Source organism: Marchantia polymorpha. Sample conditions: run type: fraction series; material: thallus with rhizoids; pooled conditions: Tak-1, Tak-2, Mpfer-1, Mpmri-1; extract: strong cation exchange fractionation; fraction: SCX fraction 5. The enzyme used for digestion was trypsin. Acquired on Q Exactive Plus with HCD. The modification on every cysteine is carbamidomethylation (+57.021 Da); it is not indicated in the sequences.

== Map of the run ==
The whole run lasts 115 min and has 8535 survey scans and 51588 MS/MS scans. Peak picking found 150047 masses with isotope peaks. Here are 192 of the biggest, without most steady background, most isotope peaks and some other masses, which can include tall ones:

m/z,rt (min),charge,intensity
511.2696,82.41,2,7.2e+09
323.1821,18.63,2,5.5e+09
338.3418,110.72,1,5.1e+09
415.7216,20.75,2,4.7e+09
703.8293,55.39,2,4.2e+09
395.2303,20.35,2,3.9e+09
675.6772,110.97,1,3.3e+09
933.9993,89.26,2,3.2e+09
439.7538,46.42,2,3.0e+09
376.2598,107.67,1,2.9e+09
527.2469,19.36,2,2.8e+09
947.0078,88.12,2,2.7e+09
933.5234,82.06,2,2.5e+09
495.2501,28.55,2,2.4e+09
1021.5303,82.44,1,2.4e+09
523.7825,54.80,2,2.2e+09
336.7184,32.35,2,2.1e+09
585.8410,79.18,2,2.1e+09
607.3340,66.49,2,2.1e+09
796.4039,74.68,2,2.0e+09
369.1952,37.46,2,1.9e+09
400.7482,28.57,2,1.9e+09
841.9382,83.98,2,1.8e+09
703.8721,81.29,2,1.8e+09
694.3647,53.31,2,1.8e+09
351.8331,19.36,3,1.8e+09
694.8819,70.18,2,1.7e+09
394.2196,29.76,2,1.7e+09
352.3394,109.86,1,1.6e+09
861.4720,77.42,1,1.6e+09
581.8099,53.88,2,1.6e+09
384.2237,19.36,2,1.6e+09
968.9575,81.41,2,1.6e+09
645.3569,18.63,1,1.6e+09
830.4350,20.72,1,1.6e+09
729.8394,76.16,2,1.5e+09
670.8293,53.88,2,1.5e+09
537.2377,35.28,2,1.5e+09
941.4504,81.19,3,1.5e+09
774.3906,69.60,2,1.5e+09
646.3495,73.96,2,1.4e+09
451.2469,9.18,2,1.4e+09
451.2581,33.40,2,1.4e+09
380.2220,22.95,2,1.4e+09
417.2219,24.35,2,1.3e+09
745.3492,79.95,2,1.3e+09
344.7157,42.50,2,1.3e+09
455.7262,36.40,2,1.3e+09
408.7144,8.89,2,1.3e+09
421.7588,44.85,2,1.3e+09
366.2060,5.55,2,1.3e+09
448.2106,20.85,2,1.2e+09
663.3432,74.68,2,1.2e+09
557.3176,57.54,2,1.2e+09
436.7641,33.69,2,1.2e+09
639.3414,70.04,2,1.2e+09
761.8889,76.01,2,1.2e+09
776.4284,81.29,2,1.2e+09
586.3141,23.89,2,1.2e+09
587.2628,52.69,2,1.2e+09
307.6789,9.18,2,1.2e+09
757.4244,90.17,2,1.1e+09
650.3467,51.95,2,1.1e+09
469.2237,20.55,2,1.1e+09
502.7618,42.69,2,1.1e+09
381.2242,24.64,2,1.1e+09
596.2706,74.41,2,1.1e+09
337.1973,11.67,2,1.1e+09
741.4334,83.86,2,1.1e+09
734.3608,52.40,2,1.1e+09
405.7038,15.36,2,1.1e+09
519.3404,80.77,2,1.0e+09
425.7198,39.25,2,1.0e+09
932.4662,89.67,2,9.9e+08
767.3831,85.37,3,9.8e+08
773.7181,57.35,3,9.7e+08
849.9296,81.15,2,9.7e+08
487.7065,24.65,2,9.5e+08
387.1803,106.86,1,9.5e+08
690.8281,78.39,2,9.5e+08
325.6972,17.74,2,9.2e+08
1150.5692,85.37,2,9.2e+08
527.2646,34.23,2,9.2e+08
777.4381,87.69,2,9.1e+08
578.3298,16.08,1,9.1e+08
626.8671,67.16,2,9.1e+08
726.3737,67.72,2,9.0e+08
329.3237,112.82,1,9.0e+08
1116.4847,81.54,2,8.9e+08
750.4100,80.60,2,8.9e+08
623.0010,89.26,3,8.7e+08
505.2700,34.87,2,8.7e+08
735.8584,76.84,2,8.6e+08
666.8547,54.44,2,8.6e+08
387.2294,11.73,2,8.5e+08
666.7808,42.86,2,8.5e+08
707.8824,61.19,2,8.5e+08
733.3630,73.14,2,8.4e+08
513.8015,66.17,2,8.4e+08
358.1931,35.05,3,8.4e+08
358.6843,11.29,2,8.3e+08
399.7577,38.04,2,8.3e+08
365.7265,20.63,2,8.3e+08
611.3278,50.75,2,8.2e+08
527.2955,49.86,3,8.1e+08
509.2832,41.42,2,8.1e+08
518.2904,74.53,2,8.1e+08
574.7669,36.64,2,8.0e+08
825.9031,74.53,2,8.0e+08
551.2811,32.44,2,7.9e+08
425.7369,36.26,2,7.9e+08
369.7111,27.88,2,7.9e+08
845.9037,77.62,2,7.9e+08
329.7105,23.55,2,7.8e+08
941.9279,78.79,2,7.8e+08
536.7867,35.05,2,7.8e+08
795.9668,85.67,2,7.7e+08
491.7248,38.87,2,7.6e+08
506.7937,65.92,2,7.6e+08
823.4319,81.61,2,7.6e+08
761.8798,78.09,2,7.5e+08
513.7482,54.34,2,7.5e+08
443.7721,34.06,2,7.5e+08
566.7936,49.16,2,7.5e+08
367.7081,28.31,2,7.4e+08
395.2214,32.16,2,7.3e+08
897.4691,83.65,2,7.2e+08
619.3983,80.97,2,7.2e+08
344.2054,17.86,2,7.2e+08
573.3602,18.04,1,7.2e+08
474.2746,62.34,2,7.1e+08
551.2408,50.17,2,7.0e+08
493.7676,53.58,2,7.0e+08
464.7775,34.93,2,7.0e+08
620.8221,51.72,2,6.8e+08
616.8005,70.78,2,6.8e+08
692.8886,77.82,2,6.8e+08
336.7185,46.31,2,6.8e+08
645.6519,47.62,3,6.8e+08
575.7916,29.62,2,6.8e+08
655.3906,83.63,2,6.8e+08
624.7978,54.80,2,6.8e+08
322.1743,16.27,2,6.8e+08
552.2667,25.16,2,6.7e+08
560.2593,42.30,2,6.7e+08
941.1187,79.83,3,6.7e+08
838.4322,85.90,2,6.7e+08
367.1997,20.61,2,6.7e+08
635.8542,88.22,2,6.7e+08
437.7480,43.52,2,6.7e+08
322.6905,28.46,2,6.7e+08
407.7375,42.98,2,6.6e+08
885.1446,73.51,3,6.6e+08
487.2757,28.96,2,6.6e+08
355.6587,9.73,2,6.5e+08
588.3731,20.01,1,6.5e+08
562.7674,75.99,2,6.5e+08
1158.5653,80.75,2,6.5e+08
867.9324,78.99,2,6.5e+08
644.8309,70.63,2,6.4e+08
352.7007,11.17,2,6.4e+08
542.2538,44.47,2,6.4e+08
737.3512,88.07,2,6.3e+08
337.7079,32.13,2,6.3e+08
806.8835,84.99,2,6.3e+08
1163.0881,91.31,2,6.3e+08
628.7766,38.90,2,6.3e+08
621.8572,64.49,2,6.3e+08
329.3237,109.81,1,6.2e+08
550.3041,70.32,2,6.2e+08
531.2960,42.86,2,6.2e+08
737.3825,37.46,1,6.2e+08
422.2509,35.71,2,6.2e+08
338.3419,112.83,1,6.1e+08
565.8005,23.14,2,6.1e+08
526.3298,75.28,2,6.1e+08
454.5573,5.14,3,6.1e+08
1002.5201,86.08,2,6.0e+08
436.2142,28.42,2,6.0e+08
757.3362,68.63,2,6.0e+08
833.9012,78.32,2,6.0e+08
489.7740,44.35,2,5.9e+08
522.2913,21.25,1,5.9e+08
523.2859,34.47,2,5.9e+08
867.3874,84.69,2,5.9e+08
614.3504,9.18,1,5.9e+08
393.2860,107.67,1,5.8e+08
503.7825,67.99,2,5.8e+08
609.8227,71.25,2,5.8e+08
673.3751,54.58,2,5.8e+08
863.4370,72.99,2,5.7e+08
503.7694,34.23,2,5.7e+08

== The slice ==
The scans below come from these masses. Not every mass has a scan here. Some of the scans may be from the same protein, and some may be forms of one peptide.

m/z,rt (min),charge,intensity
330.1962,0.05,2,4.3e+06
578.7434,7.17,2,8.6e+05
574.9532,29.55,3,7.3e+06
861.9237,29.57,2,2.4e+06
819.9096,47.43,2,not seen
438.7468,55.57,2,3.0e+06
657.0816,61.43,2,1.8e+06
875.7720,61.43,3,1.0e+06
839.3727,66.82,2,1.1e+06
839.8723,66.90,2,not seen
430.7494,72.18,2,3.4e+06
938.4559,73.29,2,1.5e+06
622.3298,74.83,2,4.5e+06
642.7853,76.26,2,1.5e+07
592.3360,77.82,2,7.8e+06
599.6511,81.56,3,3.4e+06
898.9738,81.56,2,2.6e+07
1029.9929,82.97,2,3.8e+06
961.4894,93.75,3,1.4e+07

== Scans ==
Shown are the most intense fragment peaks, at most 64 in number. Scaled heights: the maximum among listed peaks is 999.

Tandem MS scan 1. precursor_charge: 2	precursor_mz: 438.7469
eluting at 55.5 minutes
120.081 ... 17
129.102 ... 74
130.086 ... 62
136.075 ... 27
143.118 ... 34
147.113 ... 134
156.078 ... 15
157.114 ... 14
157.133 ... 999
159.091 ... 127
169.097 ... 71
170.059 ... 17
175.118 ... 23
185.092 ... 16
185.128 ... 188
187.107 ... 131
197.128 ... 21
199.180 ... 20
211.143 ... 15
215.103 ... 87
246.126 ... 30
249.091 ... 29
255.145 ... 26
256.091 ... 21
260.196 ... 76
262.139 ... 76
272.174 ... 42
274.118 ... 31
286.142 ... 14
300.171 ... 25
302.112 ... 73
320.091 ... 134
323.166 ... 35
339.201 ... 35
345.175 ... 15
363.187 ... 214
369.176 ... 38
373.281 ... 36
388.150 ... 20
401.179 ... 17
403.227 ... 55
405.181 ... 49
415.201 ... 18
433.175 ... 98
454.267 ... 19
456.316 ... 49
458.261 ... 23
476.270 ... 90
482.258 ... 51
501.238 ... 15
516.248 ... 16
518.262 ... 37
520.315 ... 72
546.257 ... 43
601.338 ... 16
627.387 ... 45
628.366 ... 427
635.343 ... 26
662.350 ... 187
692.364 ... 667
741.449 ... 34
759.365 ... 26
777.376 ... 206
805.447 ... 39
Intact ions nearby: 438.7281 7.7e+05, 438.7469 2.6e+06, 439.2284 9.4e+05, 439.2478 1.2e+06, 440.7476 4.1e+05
Identified fragments:
mz,ion
157.13,a2
692.36,y6
628.37,y6-CH4SO
185.13,b2
147.11,y1
320.09,internal-GDM[Oxidation]
433.18,internal-LGDM[Oxidation]
260.20,y2
129.10,y1-H2O
520.32,y4
130.09,y1-NH3
403.23,y7(2+)
456.32,y4-CH4SO
805.45,y7
373.28,y3
741.45,y7-CH4SO
635.34,y5
Call: ALGDM[Oxidation]LLK
Confidence: very strong, 99%
Likely co-fragmented peptide: VDWLTDK [z=2] - b2 215.10, y2 262.14, y3 363.19, b3 401.18, y4 476.27, y5 662.35, y6 777.38

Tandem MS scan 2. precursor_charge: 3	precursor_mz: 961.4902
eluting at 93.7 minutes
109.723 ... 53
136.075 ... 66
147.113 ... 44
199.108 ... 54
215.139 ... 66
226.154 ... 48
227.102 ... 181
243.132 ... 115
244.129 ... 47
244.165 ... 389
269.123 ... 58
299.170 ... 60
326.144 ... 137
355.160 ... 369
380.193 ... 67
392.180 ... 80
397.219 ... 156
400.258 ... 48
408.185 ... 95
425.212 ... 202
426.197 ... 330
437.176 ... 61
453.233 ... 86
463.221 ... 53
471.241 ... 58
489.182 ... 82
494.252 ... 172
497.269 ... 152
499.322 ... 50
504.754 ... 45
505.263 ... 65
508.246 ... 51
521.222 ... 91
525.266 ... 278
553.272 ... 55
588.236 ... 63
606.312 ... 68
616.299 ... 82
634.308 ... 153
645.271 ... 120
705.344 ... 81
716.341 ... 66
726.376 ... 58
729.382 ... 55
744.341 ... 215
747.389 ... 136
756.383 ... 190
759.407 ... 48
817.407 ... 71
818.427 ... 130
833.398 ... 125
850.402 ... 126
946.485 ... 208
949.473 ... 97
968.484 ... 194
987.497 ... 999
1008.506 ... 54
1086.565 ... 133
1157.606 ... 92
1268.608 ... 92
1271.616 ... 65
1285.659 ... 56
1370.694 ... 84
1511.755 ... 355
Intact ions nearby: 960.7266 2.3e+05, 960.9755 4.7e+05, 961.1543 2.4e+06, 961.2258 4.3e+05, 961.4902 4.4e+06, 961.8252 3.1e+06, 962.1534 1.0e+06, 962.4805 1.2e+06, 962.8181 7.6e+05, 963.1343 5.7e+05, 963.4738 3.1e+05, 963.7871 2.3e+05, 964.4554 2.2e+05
Identified fragments: nothing assigned
Call: unassigned

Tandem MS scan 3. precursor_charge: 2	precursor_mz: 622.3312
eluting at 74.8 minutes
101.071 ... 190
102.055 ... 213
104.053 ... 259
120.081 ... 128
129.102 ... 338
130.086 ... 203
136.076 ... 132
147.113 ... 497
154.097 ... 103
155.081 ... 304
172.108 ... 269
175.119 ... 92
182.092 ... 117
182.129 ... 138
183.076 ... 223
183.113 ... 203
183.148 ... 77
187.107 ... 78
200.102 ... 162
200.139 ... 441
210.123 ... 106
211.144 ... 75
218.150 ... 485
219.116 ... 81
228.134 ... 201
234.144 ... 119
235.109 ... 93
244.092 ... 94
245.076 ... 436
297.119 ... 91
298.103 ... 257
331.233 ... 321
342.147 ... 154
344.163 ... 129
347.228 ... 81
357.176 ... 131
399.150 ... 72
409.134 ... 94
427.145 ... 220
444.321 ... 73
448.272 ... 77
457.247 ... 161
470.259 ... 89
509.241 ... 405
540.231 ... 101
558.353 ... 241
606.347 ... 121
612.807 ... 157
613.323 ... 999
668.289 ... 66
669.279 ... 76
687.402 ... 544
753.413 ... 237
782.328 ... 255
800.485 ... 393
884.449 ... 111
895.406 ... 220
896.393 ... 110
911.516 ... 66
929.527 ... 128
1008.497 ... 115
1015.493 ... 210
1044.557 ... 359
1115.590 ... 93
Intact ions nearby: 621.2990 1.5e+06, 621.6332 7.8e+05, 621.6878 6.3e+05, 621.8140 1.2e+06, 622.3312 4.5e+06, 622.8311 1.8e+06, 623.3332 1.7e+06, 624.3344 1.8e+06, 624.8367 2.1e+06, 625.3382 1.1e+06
Identified fragments:
mz,ion
613.32,precursor-H2O(2+)
687.40,y6
147.11,y1
218.15,y2
200.14,y2-H2O
245.08,internal-DE
800.49,y7
1044.56,y9
129.10,y1-H2O
331.23,y3
172.11,a2
298.10,b3-NH3
782.33,b7-H2O
183.08,b2-NH3
427.15,b4-NH3
895.41,b8-H2O
102.06,Imm-E
130.09,y1-NH3
228.13,internal-NI
101.07,a1
200.10,b2
357.18,internal-LEN
929.53,y8
182.09,b2-H2O
1008.50,b9-H2O
896.39,b8-NH3
540.23,b5-NH3
244.09,internal-EN
1115.59,y10
297.12,b3-H2O
470.26,internal-LENI
444.32,y4
668.29,b6-H2O
911.52,y8-H2O
Call: QADELENILAK
Confidence: very strong, 99%

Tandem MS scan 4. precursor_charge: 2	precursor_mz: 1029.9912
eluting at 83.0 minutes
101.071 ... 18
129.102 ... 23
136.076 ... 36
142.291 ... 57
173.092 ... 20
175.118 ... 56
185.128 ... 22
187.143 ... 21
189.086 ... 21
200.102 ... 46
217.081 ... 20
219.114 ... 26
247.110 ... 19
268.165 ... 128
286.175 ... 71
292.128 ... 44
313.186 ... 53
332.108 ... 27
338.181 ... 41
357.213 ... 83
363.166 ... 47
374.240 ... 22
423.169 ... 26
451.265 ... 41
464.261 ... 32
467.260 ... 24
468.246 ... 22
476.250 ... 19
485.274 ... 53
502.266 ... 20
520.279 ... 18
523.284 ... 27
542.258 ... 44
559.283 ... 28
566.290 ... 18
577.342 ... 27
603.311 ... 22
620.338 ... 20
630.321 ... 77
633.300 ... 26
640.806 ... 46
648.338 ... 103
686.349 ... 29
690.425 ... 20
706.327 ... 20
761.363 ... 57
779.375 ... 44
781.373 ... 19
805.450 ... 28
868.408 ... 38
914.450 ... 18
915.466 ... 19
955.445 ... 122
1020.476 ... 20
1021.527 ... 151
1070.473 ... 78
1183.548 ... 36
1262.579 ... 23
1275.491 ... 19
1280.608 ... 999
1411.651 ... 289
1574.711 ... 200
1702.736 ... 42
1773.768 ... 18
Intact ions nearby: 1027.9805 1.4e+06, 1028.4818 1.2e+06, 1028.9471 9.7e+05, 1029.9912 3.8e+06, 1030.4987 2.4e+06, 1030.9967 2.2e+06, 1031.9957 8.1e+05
Identified fragments:
mz,ion
1280.61,y11
1411.65,y12
1574.71,y13
268.17,b3-H2O
955.45,y8
648.34,b6
357.21,b4
1070.47,y9
630.32,b6-H2O
286.18,b3
761.36,b7-H2O
175.12,y1
485.27,b5
313.19,internal-LAQ
363.17,internal-AQY
200.10,internal-AQ
640.81,y11(2+)
292.13,internal-QY
779.38,b7
451.27,y3
338.18,y2
868.41,y7
1183.55,y10
136.08,Imm-Y
423.17,internal-QYM
467.26,b5-H2O
185.13,internal-LA
468.25,b5-NH3
620.34,a6
706.33,y12(2+)
173.09,b2
476.25,internal-LAQY
781.37,y6
101.07,Imm-Q
566.29,y4
Call: ATLAQYMPLDSSSQDIYR
Confidence: very strong, 99%

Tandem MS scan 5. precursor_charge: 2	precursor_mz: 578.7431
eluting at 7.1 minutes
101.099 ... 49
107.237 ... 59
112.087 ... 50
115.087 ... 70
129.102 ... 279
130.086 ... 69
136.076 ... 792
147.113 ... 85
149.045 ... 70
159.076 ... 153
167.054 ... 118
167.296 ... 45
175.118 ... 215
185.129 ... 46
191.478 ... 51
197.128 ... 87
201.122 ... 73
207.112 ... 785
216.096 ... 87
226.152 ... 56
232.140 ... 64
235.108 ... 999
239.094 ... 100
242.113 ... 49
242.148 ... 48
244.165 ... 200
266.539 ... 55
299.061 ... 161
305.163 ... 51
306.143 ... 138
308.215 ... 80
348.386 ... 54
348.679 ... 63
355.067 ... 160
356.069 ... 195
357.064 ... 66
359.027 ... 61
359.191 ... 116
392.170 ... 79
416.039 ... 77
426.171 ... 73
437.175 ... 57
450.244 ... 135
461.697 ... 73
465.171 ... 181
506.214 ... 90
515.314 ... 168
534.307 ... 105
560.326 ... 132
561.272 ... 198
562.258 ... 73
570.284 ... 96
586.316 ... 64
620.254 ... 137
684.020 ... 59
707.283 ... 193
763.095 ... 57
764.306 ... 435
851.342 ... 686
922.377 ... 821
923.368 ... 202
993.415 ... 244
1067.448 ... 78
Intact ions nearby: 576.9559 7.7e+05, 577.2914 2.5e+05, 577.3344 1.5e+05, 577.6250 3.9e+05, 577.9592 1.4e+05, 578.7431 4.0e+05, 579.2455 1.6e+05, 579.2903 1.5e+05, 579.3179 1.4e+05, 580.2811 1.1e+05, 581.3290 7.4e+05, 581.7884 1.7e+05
Identified fragments:
mz,ion
235.11,b2
922.38,y9
136.08,Imm-Y
207.11,a2
851.34,y8
764.31,y7
993.42,y10
175.12,y1
707.28,y6
159.08,internal-AS
306.14,b3
620.25,y5
506.21,y4
216.10,internal-ASG
392.17,y3
426.17,y8(2+)
461.70,y9(2+)
232.14,y2
112.09,Imm-R-NH3
Call: YAASGSNNCGR
Confidence: very strong, 99%

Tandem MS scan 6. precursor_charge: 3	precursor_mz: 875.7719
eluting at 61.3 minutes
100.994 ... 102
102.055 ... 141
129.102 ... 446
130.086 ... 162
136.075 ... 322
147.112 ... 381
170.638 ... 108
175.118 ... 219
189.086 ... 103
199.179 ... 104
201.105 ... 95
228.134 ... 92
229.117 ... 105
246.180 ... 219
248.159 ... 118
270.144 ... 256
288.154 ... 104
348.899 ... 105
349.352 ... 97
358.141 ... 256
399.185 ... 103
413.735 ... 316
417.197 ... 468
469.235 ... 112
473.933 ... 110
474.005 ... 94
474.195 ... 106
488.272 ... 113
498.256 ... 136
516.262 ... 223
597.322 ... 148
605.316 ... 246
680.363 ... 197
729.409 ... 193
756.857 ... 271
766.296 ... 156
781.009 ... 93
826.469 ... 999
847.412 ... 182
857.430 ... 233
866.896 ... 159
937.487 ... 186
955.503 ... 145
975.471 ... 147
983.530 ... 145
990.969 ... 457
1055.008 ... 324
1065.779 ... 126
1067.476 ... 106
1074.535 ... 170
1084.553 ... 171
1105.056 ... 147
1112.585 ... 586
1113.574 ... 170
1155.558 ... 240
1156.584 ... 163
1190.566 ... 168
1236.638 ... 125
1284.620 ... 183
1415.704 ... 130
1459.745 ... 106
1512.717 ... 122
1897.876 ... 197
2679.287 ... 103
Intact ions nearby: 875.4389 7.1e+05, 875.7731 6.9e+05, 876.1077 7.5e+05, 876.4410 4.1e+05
Identified fragments:
mz,ion
826.47,y7
1112.59,b10
417.20,b4
990.97,y17(2+)
129.10,y1-H2O
147.11,y1
1055.01,y18(2+)
413.74,y7(2+)
756.86,y13(2+)
270.14,b3-H2O
358.14,internal-EPM
605.32,b11(2+)
516.26,b5
246.18,y2
729.41,y6
937.49,y8-H2O
1284.62,y11
1084.55,y9
130.09,y1-NH3
983.53,b9
955.50,y8
102.06,Imm-E
498.26,b5-H2O
1512.72,y13
488.27,a5
229.12,internal-VE
288.15,b3
399.19,b4-H2O
189.09,b2
Call: STVEVKPIEEPMEAEEPPKEEVK picked at isotope +1
Confidence: very strong, 99%

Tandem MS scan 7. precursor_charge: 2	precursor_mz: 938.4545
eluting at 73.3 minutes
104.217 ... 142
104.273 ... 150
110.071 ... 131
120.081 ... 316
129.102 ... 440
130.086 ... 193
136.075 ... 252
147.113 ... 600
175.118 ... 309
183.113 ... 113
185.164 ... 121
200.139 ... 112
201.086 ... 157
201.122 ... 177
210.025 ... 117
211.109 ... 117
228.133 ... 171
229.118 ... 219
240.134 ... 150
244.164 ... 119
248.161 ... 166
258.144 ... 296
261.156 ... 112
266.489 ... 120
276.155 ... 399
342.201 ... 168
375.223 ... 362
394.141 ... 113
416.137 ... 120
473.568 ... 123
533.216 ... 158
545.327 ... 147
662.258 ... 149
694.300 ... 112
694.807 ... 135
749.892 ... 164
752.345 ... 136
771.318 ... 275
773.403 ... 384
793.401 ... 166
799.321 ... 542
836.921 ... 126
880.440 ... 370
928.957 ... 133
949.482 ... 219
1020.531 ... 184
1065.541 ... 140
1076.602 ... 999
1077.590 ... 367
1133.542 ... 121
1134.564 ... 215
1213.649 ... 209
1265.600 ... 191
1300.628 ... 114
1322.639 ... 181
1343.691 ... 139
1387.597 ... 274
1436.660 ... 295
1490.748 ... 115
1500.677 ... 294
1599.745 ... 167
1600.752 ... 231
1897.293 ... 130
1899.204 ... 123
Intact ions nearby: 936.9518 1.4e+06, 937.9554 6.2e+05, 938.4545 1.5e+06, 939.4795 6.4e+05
Identified fragments:
mz,ion
1076.60,y10
147.11,y1
799.32,b8
129.10,y1-H2O
276.16,y2
880.44,y17(2+)
375.22,y3
258.14,y2-H2O
1500.68,b15
771.32,a8
1387.60,b14
136.08,Imm-Y
1600.75,b16 iso1
229.12,internal-VE
1213.65,y11
130.09,y1-NH3
201.12,internal-VE-CO
342.20,internal-LVE
1599.75,b16
793.40,y15(2+)
749.89,y14(2+)
533.22,b6
662.26,b7
545.33,y5
694.81,b14(2+) iso1
928.96,precursor-H2O(2+)
110.07,Imm-H
836.92,y16(2+)
416.14,b5-H2O
694.30,b14(2+)
Call: DSSSGVEHPGTYLGLVEK picked at isotope +1
Confidence: strong, 90%

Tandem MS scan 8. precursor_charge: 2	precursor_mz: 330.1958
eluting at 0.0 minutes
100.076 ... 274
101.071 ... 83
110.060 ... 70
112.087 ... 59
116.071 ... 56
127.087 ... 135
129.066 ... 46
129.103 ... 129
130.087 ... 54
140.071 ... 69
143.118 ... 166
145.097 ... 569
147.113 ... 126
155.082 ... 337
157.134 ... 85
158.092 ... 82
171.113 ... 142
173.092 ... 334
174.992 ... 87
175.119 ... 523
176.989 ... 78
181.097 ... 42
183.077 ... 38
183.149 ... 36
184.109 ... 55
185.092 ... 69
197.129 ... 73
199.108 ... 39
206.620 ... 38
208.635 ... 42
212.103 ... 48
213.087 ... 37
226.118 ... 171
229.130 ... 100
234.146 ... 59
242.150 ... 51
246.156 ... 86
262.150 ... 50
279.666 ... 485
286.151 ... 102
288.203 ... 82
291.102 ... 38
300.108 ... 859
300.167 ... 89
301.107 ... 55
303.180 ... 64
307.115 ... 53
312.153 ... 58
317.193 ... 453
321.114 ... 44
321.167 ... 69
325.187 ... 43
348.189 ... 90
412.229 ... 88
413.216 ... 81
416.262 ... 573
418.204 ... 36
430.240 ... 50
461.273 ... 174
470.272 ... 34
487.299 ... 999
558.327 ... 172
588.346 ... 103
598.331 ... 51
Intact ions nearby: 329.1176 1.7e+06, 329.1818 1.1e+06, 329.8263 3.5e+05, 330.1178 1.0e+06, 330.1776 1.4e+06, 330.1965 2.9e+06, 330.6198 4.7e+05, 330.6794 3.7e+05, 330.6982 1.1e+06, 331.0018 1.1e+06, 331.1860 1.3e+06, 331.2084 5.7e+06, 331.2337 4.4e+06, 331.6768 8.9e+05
Identified fragments:
mz,ion
487.30,y5
416.26,y4
145.10,a2
175.12,y1
317.19,y3
155.08,b2-H2O
173.09,b2
226.12,b3-H2O
143.12,internal-AV-CO
171.11,internal-AV
588.35,y6
229.13,y2-NH3
300.17,y3-NH3
246.16,y2
158.09,y1-NH3
112.09,Imm-R-NH3
242.15,internal-AVA
325.19,b4-H2O
208.64,y4(2+)
470.27,y5-NH3
Call: ATAVAAR
Confidence: strong, 95%

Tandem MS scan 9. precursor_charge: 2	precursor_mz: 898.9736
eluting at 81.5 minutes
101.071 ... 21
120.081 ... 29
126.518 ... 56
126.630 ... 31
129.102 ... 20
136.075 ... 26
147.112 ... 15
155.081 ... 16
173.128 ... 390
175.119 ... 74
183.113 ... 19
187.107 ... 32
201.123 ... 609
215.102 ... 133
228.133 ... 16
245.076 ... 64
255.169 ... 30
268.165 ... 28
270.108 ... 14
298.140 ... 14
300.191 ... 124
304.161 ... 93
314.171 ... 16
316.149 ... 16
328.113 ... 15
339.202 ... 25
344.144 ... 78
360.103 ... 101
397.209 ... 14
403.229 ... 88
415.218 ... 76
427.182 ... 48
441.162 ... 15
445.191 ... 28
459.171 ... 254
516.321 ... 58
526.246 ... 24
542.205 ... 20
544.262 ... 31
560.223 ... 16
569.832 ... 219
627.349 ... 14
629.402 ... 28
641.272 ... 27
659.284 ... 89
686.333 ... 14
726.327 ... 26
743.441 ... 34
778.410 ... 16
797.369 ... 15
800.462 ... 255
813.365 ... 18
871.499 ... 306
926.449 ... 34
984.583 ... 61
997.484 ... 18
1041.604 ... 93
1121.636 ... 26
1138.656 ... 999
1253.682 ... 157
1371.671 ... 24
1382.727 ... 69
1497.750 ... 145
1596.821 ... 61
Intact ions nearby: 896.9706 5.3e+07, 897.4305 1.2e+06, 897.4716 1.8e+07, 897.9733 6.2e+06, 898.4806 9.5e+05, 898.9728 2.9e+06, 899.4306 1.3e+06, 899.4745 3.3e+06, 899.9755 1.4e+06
Identified fragments:
mz,ion
1138.66,y11
201.12,b2
173.13,a2
871.50,y8
800.46,y7
459.17,internal-VDED
569.83,y11(2+)
1253.68,y12
1497.75,y14
215.10,internal-VD
300.19,b3
360.10,internal-DED
304.16,y2
1041.60,y10
659.28,b6
403.23,y3
344.14,internal-VDE
415.22,b4
175.12,y1
1382.73,y13
245.08,internal-DE
984.58,y9
1596.82,y15
926.45,b9
743.44,y6
187.11,internal-VD-CO
544.26,b5
629.40,y5
268.17,internal-PGL
641.27,b6-H2O
1121.64,y11-NH3
339.20,internal-PGLA
526.25,b5-H2O
183.11,b2-H2O
813.37,b8
997.48,b10
314.17,internal-VVD
228.13,internal-NL
155.08,internal-PG
270.11,internal-DPG
627.35,y12(2+)
397.21,b4-H2O
Call: TVVDEDPGLAGNLLVER
Confidence: very strong, 99%

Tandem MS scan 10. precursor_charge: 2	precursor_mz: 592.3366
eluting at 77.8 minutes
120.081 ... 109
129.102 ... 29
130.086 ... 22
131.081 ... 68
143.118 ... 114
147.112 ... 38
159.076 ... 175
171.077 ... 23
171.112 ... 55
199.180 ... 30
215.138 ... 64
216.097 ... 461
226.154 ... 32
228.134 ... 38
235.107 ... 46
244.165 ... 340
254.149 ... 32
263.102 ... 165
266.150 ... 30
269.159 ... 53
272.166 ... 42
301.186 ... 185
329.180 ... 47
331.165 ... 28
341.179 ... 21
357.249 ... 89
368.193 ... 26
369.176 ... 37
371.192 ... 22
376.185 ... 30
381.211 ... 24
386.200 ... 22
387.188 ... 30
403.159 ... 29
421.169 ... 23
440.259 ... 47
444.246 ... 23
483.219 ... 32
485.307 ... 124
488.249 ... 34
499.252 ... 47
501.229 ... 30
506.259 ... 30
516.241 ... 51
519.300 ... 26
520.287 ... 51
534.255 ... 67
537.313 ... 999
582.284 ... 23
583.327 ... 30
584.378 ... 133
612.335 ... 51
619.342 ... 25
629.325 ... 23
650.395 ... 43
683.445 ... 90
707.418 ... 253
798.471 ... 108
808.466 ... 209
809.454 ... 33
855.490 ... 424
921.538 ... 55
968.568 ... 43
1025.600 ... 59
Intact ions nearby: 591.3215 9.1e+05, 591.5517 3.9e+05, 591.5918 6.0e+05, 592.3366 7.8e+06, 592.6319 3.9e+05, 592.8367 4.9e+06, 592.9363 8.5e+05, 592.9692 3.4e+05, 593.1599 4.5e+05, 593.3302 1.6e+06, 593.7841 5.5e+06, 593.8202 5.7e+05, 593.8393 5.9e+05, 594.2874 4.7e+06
Identified fragments:
mz,ion
216.10,b3
855.49,y9
244.17,y2
301.19,a4
159.08,b2
584.38,y6
485.31,y5
143.12,internal-GL-CO
798.47,y8
683.45,y7
357.25,y3
131.08,a2
1025.60,y11
171.11,internal-GL
329.18,b4
968.57,y10
147.11,y1
228.13,internal-GGL
226.15,y2-H2O
483.22,b6-H2O
501.23,b6
583.33,precursor-H2O(2+)
129.10,y1-H2O
368.19,b5-H2O
582.28,b7-H2O
371.19,internal-GDVV
130.09,y1-NH3
386.20,b5
Call: TGGLGDVVGALPK
Confidence: very strong, 99%

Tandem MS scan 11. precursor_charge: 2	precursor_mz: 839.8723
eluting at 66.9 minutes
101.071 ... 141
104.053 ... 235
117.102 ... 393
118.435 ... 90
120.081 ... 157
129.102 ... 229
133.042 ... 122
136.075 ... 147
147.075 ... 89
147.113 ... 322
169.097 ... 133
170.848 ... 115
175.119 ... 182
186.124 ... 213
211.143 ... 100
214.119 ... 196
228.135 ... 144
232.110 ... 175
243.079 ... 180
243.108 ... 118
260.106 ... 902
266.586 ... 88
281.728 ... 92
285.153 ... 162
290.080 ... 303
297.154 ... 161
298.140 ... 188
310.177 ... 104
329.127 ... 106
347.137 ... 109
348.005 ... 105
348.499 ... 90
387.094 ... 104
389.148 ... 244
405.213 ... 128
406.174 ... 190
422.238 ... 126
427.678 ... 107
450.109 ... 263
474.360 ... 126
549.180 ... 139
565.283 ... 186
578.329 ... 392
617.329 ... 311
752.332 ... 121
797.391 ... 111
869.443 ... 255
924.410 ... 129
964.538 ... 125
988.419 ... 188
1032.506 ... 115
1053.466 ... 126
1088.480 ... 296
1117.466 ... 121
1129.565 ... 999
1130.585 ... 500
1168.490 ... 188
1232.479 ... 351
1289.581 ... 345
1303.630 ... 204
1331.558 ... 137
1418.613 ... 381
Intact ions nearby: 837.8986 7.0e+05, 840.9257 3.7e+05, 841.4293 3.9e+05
Identified fragments:
mz,ion
1129.57,y9
260.11,b2
578.33,y5
1418.61,y11
1289.58,y10
147.11,y1
450.11,internal-CEC
869.44,y7
389.15,b3
129.10,y1-H2O
565.28,y9(2+)
232.11,a2
285.15,internal-QGV
120.08,Imm-F
136.08,Imm-Y
101.07,Imm-Q
549.18,b4
405.21,y3-NH3
422.24,y3
133.04,Imm-C(cam)
1032.51,y8
Call: VCECPYYQGVQFK picked at isotope +1
Confidence: very strong, 99%

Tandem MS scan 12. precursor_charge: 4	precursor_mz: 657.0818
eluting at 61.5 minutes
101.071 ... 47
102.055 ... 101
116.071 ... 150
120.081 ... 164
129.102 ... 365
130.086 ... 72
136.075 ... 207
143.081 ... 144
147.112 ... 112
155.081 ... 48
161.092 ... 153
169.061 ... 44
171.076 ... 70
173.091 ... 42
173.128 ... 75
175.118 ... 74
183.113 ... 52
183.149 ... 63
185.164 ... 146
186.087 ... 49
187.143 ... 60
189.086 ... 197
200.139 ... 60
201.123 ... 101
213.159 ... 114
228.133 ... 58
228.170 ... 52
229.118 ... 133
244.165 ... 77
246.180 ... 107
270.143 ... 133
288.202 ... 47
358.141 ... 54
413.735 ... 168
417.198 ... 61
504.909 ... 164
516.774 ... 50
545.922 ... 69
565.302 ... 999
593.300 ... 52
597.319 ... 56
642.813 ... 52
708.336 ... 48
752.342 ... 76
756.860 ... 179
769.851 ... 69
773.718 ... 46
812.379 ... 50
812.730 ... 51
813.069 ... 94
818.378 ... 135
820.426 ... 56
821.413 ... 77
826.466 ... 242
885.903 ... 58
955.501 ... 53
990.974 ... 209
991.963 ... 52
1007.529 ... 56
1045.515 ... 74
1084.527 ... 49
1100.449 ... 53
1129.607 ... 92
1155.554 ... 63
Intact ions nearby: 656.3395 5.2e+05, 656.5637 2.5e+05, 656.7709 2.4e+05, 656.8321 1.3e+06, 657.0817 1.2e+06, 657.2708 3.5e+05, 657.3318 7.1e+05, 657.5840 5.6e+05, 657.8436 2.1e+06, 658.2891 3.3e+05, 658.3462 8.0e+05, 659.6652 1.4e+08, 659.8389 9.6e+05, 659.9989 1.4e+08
Identified fragments:
mz,ion
129.10,y1-H2O
826.47,y7
990.97,y17(2+)
189.09,b2
756.86,y13(2+)
413.74,y7(2+)
504.91,y13(3+)
161.09,a2
270.14,b3-H2O
147.11,y1
246.18,y2
102.06,Imm-E
813.07,y21(3+) iso1
130.09,y1-NH3
171.08,b2-H2O
417.20,b4
885.90,y15(2+)
358.14,internal-EPM
955.50,y8
228.17,y2-H2O
642.81,y11(2+)
812.73,y21(3+)
812.38,y14-H2O(2+)
708.34,y12(2+)
Call: STVEVKPIEEPMEAEEPPKEEVK picked at isotope +1
Confidence: very strong, 99%

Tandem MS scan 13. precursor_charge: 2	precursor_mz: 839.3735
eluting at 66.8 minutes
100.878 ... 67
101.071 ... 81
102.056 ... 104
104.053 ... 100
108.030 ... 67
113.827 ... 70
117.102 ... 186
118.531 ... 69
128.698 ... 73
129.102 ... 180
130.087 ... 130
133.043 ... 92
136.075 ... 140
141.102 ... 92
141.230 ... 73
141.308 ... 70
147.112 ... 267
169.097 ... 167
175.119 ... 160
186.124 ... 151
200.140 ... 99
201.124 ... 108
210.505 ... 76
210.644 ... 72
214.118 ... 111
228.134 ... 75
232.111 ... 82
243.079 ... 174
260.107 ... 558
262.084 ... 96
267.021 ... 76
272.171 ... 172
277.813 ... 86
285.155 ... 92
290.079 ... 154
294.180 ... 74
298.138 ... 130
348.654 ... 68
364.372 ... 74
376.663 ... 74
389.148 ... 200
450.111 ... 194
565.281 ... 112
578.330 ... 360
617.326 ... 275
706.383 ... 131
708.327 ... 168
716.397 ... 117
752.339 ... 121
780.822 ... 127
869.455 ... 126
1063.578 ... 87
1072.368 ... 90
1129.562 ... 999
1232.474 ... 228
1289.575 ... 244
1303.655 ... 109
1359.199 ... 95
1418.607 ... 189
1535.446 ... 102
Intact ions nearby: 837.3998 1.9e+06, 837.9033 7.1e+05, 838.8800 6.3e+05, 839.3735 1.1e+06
Identified fragments:
mz,ion
1129.56,y9
260.11,b2
578.33,y5
147.11,y1
1289.58,y10
389.15,b3
450.11,internal-CEC
129.10,y1-H2O
708.33,internal-PYYQGV
290.08,internal-CE
136.08,Imm-Y
706.38,y6
130.09,y1-NH3
780.82,y12-H2O(2+)
869.46,y7
565.28,y9(2+)
102.06,Imm-E
200.14,internal-VQ-CO
262.08,internal-CE-CO
133.04,Imm-C(cam)
285.16,internal-QGV
232.11,a2
101.07,Imm-Q
228.13,internal-VQ
294.18,y2
Call: VCECPYYQGVQFK
Confidence: very strong, 99%

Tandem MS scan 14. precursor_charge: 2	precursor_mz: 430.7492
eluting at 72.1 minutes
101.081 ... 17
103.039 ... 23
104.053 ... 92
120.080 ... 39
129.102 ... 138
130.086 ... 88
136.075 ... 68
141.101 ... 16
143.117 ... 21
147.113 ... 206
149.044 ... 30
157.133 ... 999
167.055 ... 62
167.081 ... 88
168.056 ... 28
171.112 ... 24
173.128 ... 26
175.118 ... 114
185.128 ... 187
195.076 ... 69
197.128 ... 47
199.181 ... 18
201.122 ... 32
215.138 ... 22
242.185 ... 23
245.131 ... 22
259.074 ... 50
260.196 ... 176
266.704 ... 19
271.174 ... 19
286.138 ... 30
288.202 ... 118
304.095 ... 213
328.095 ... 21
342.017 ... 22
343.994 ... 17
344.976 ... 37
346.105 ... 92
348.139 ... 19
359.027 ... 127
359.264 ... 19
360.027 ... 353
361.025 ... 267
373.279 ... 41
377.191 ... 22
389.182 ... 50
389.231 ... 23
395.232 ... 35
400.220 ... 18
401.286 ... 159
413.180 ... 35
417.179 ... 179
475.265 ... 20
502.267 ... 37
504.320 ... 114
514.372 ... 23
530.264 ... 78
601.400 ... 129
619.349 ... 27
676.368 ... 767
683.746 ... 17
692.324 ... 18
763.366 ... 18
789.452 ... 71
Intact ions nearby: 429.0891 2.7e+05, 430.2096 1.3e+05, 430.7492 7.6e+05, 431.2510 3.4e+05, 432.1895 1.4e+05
Relative to scan 1, this peptide measures about 16.00 Da lighter. The peaks in common include scan 1's b2, y1, y2 and y3. Moved by the same mass, divided by the ion's charge: that scan's y4 to 504.32, y5 to 619.35, y6 to 676.37, y7 to 789.45, y7(2+) to 395.23.
Identified fragments:
mz,ion
157.13,a2
676.37,y6
304.10,internal-GDM
147.11,y1
185.13,b2
417.18,internal-LGDM
260.20,y2
129.10,y1-H2O
504.32,y4
104.05,Imm-M
130.09,y1-NH3
789.45,y7
373.28,y3
395.23,y7(2+)
286.14,internal-LGD
619.35,y5
171.11,internal-LG
242.19,y2-H2O
245.13,internal-ML
143.12,internal-LG-CO
Call: ALGDMLLK
Confidence: very strong, 99%

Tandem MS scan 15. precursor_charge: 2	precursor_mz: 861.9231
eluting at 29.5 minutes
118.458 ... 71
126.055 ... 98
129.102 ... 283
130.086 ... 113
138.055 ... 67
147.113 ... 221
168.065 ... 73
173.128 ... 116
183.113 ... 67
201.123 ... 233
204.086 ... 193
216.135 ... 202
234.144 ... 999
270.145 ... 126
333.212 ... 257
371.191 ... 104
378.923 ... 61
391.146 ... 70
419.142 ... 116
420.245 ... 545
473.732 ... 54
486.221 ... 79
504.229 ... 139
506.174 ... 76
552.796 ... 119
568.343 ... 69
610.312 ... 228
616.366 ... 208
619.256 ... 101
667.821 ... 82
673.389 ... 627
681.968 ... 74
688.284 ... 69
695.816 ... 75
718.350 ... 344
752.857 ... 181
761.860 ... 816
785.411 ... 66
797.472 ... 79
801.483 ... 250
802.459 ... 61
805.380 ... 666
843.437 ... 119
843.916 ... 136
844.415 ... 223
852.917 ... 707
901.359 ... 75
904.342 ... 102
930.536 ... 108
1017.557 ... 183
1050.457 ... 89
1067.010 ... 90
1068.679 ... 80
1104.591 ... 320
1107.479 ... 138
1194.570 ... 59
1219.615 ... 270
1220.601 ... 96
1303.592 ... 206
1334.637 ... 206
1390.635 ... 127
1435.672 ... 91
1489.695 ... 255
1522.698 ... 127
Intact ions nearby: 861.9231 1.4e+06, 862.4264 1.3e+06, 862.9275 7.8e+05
Identified fragments:
mz,ion
234.14,y2
761.86,y15(2+)
852.92,precursor-H2O(2+)
805.38,y16(2+)
673.39,y7
420.25,y4
718.35,y14(2+)
1104.59,y11
129.10,y1-H2O
1219.62,y12
333.21,y3
1489.70,b15
801.48,y8
201.12,b2
610.31,y12(2+)
147.11,y1
616.37,y6
1334.64,y13
1303.59,b13
216.14,y2-H2O
1017.56,y10
752.86,y15-H2O(2+)
504.23,b5
1107.48,b11
1390.64,b14
1522.70,y15
270.15,b3-H2O
552.80,y11(2+)
419.14,internal-STDD
173.13,a2
130.09,y1-NH3
930.54,y9
371.19,b4-H2O
904.34,b9-H2O
619.26,b6
1435.67,y14
1050.46,b10
667.82,y13(2+)
486.22,b5-H2O
695.82,b14(2+)
391.15,internal-SSTD
688.28,b7-H2O
183.11,b2-H2O
Call: LSSTDDSSEKGPVSVSK
Confidence: very strong, 99%

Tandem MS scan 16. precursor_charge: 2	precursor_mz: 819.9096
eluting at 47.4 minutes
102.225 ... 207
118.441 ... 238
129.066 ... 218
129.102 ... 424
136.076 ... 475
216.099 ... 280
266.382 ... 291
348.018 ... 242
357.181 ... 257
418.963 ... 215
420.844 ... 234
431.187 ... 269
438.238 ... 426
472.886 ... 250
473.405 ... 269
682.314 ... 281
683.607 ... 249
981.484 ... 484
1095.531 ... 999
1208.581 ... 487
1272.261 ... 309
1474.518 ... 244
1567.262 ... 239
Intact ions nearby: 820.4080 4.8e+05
Identified fragments:
mz,ion
1095.53,y11
981.48,y10
438.24,y4
129.10,y1-H2O
216.10,b3
431.19,b5
129.07,b2
Call: AGSQSINGTTQGVGSFK
Confidence: strong, 90%

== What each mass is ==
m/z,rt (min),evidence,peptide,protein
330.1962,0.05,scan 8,ATAVAAR,Tryptophan synthase beta chain-like PALP domain-containing protein (A0AAF6B5P7)
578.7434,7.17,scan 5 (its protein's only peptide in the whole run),YAASGSNNCGR,isoamylase (A0A176WRE6) (rests on one peptide)
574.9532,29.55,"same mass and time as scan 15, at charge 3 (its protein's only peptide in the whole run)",LSSTDDSSEKGPVSVSK,DEK-C domain-containing protein (A0A176VFR9) (rests on one peptide)
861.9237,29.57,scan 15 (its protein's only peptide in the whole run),LSSTDDSSEKGPVSVSK,DEK-C domain-containing protein (A0A176VFR9) (rests on one peptide)
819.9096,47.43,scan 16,AGSQSINGTTQGVGSFK,Uncharacterized protein (A0A176VFQ3)
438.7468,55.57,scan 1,ALGDM[Oxidation]LLK,Tryptophan synthase beta chain-like PALP domain-containing protein (A0AAF6B5P7)
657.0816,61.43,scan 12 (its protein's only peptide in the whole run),STVEVKPIEEPMEAEEPPKEEVK picked at isotope +1,DEK-C domain-containing protein (A0A176VFR9) (rests on one peptide)
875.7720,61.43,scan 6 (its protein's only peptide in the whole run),STVEVKPIEEPMEAEEPPKEEVK picked at isotope +1,DEK-C domain-containing protein (A0A176VFR9) (rests on one peptide)
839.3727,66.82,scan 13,VCECPYYQGVQFK,EGF-like calcium-binding domain-containing protein (A0AAF6BZ78)
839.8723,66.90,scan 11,VCECPYYQGVQFK picked at isotope +1,EGF-like calcium-binding domain-containing protein (A0AAF6BZ78)
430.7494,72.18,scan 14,ALGDMLLK,Tryptophan synthase beta chain-like PALP domain-containing protein (A0AAF6B5P7)
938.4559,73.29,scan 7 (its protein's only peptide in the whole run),DSSSGVEHPGTYLGLVEK picked at isotope +1,isoamylase (A0A176WRE6) (rests on one peptide)
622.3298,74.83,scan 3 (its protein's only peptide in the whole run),QADELENILAK,Actin-related protein 2/3 complex subunit 4 (A0A176WCJ6) (rests on one peptide)
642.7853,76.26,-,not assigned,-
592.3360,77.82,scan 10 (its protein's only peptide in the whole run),TGGLGDVVGALPK,starch synthase (A0A176WM40) (rests on one peptide)
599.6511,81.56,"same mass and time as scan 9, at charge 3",TVVDEDPGLAGNLLVER,Tryptophan synthase beta chain-like PALP domain-containing protein (A0AAF6B5P7)
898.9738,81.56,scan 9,TVVDEDPGLAGNLLVER,Tryptophan synthase beta chain-like PALP domain-containing protein (A0AAF6B5P7)
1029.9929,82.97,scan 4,ATLAQYMPLDSSSQDIYR,EGF-like calcium-binding domain-containing protein (A0AAF6BZ78)
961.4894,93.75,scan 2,not assigned,-

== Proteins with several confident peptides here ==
- Scans 1, 8, 9 and 14: 3 peptides of Tryptophan synthase beta chain-like PALP domain-containing protein (Mp_4g02950, A0AAF6B5P7). These scans cover residues 215-221, 236-252 and 273-280 of its 481 residues.
- Scans 4, 11 and 13: 2 peptides of EGF-like calcium-binding domain-containing protein (Mp_7g13540, A0AAF6BZ78). These scans cover residues 456-468 and 616-633 of its 640 residues.
- Scans 5 and 7: 2 peptides of isoamylase (AXG93_763s1290, A0A176WRE6). These scans cover residues 290-307 and 361-371 of its 852 residues.
- Scans 6, 12 and 15: 2 peptides of DEK-C domain-containing protein (AXG93_2958s1190, A0A176VFR9). These scans cover residues 27-43 and 189-211 of its 798 residues.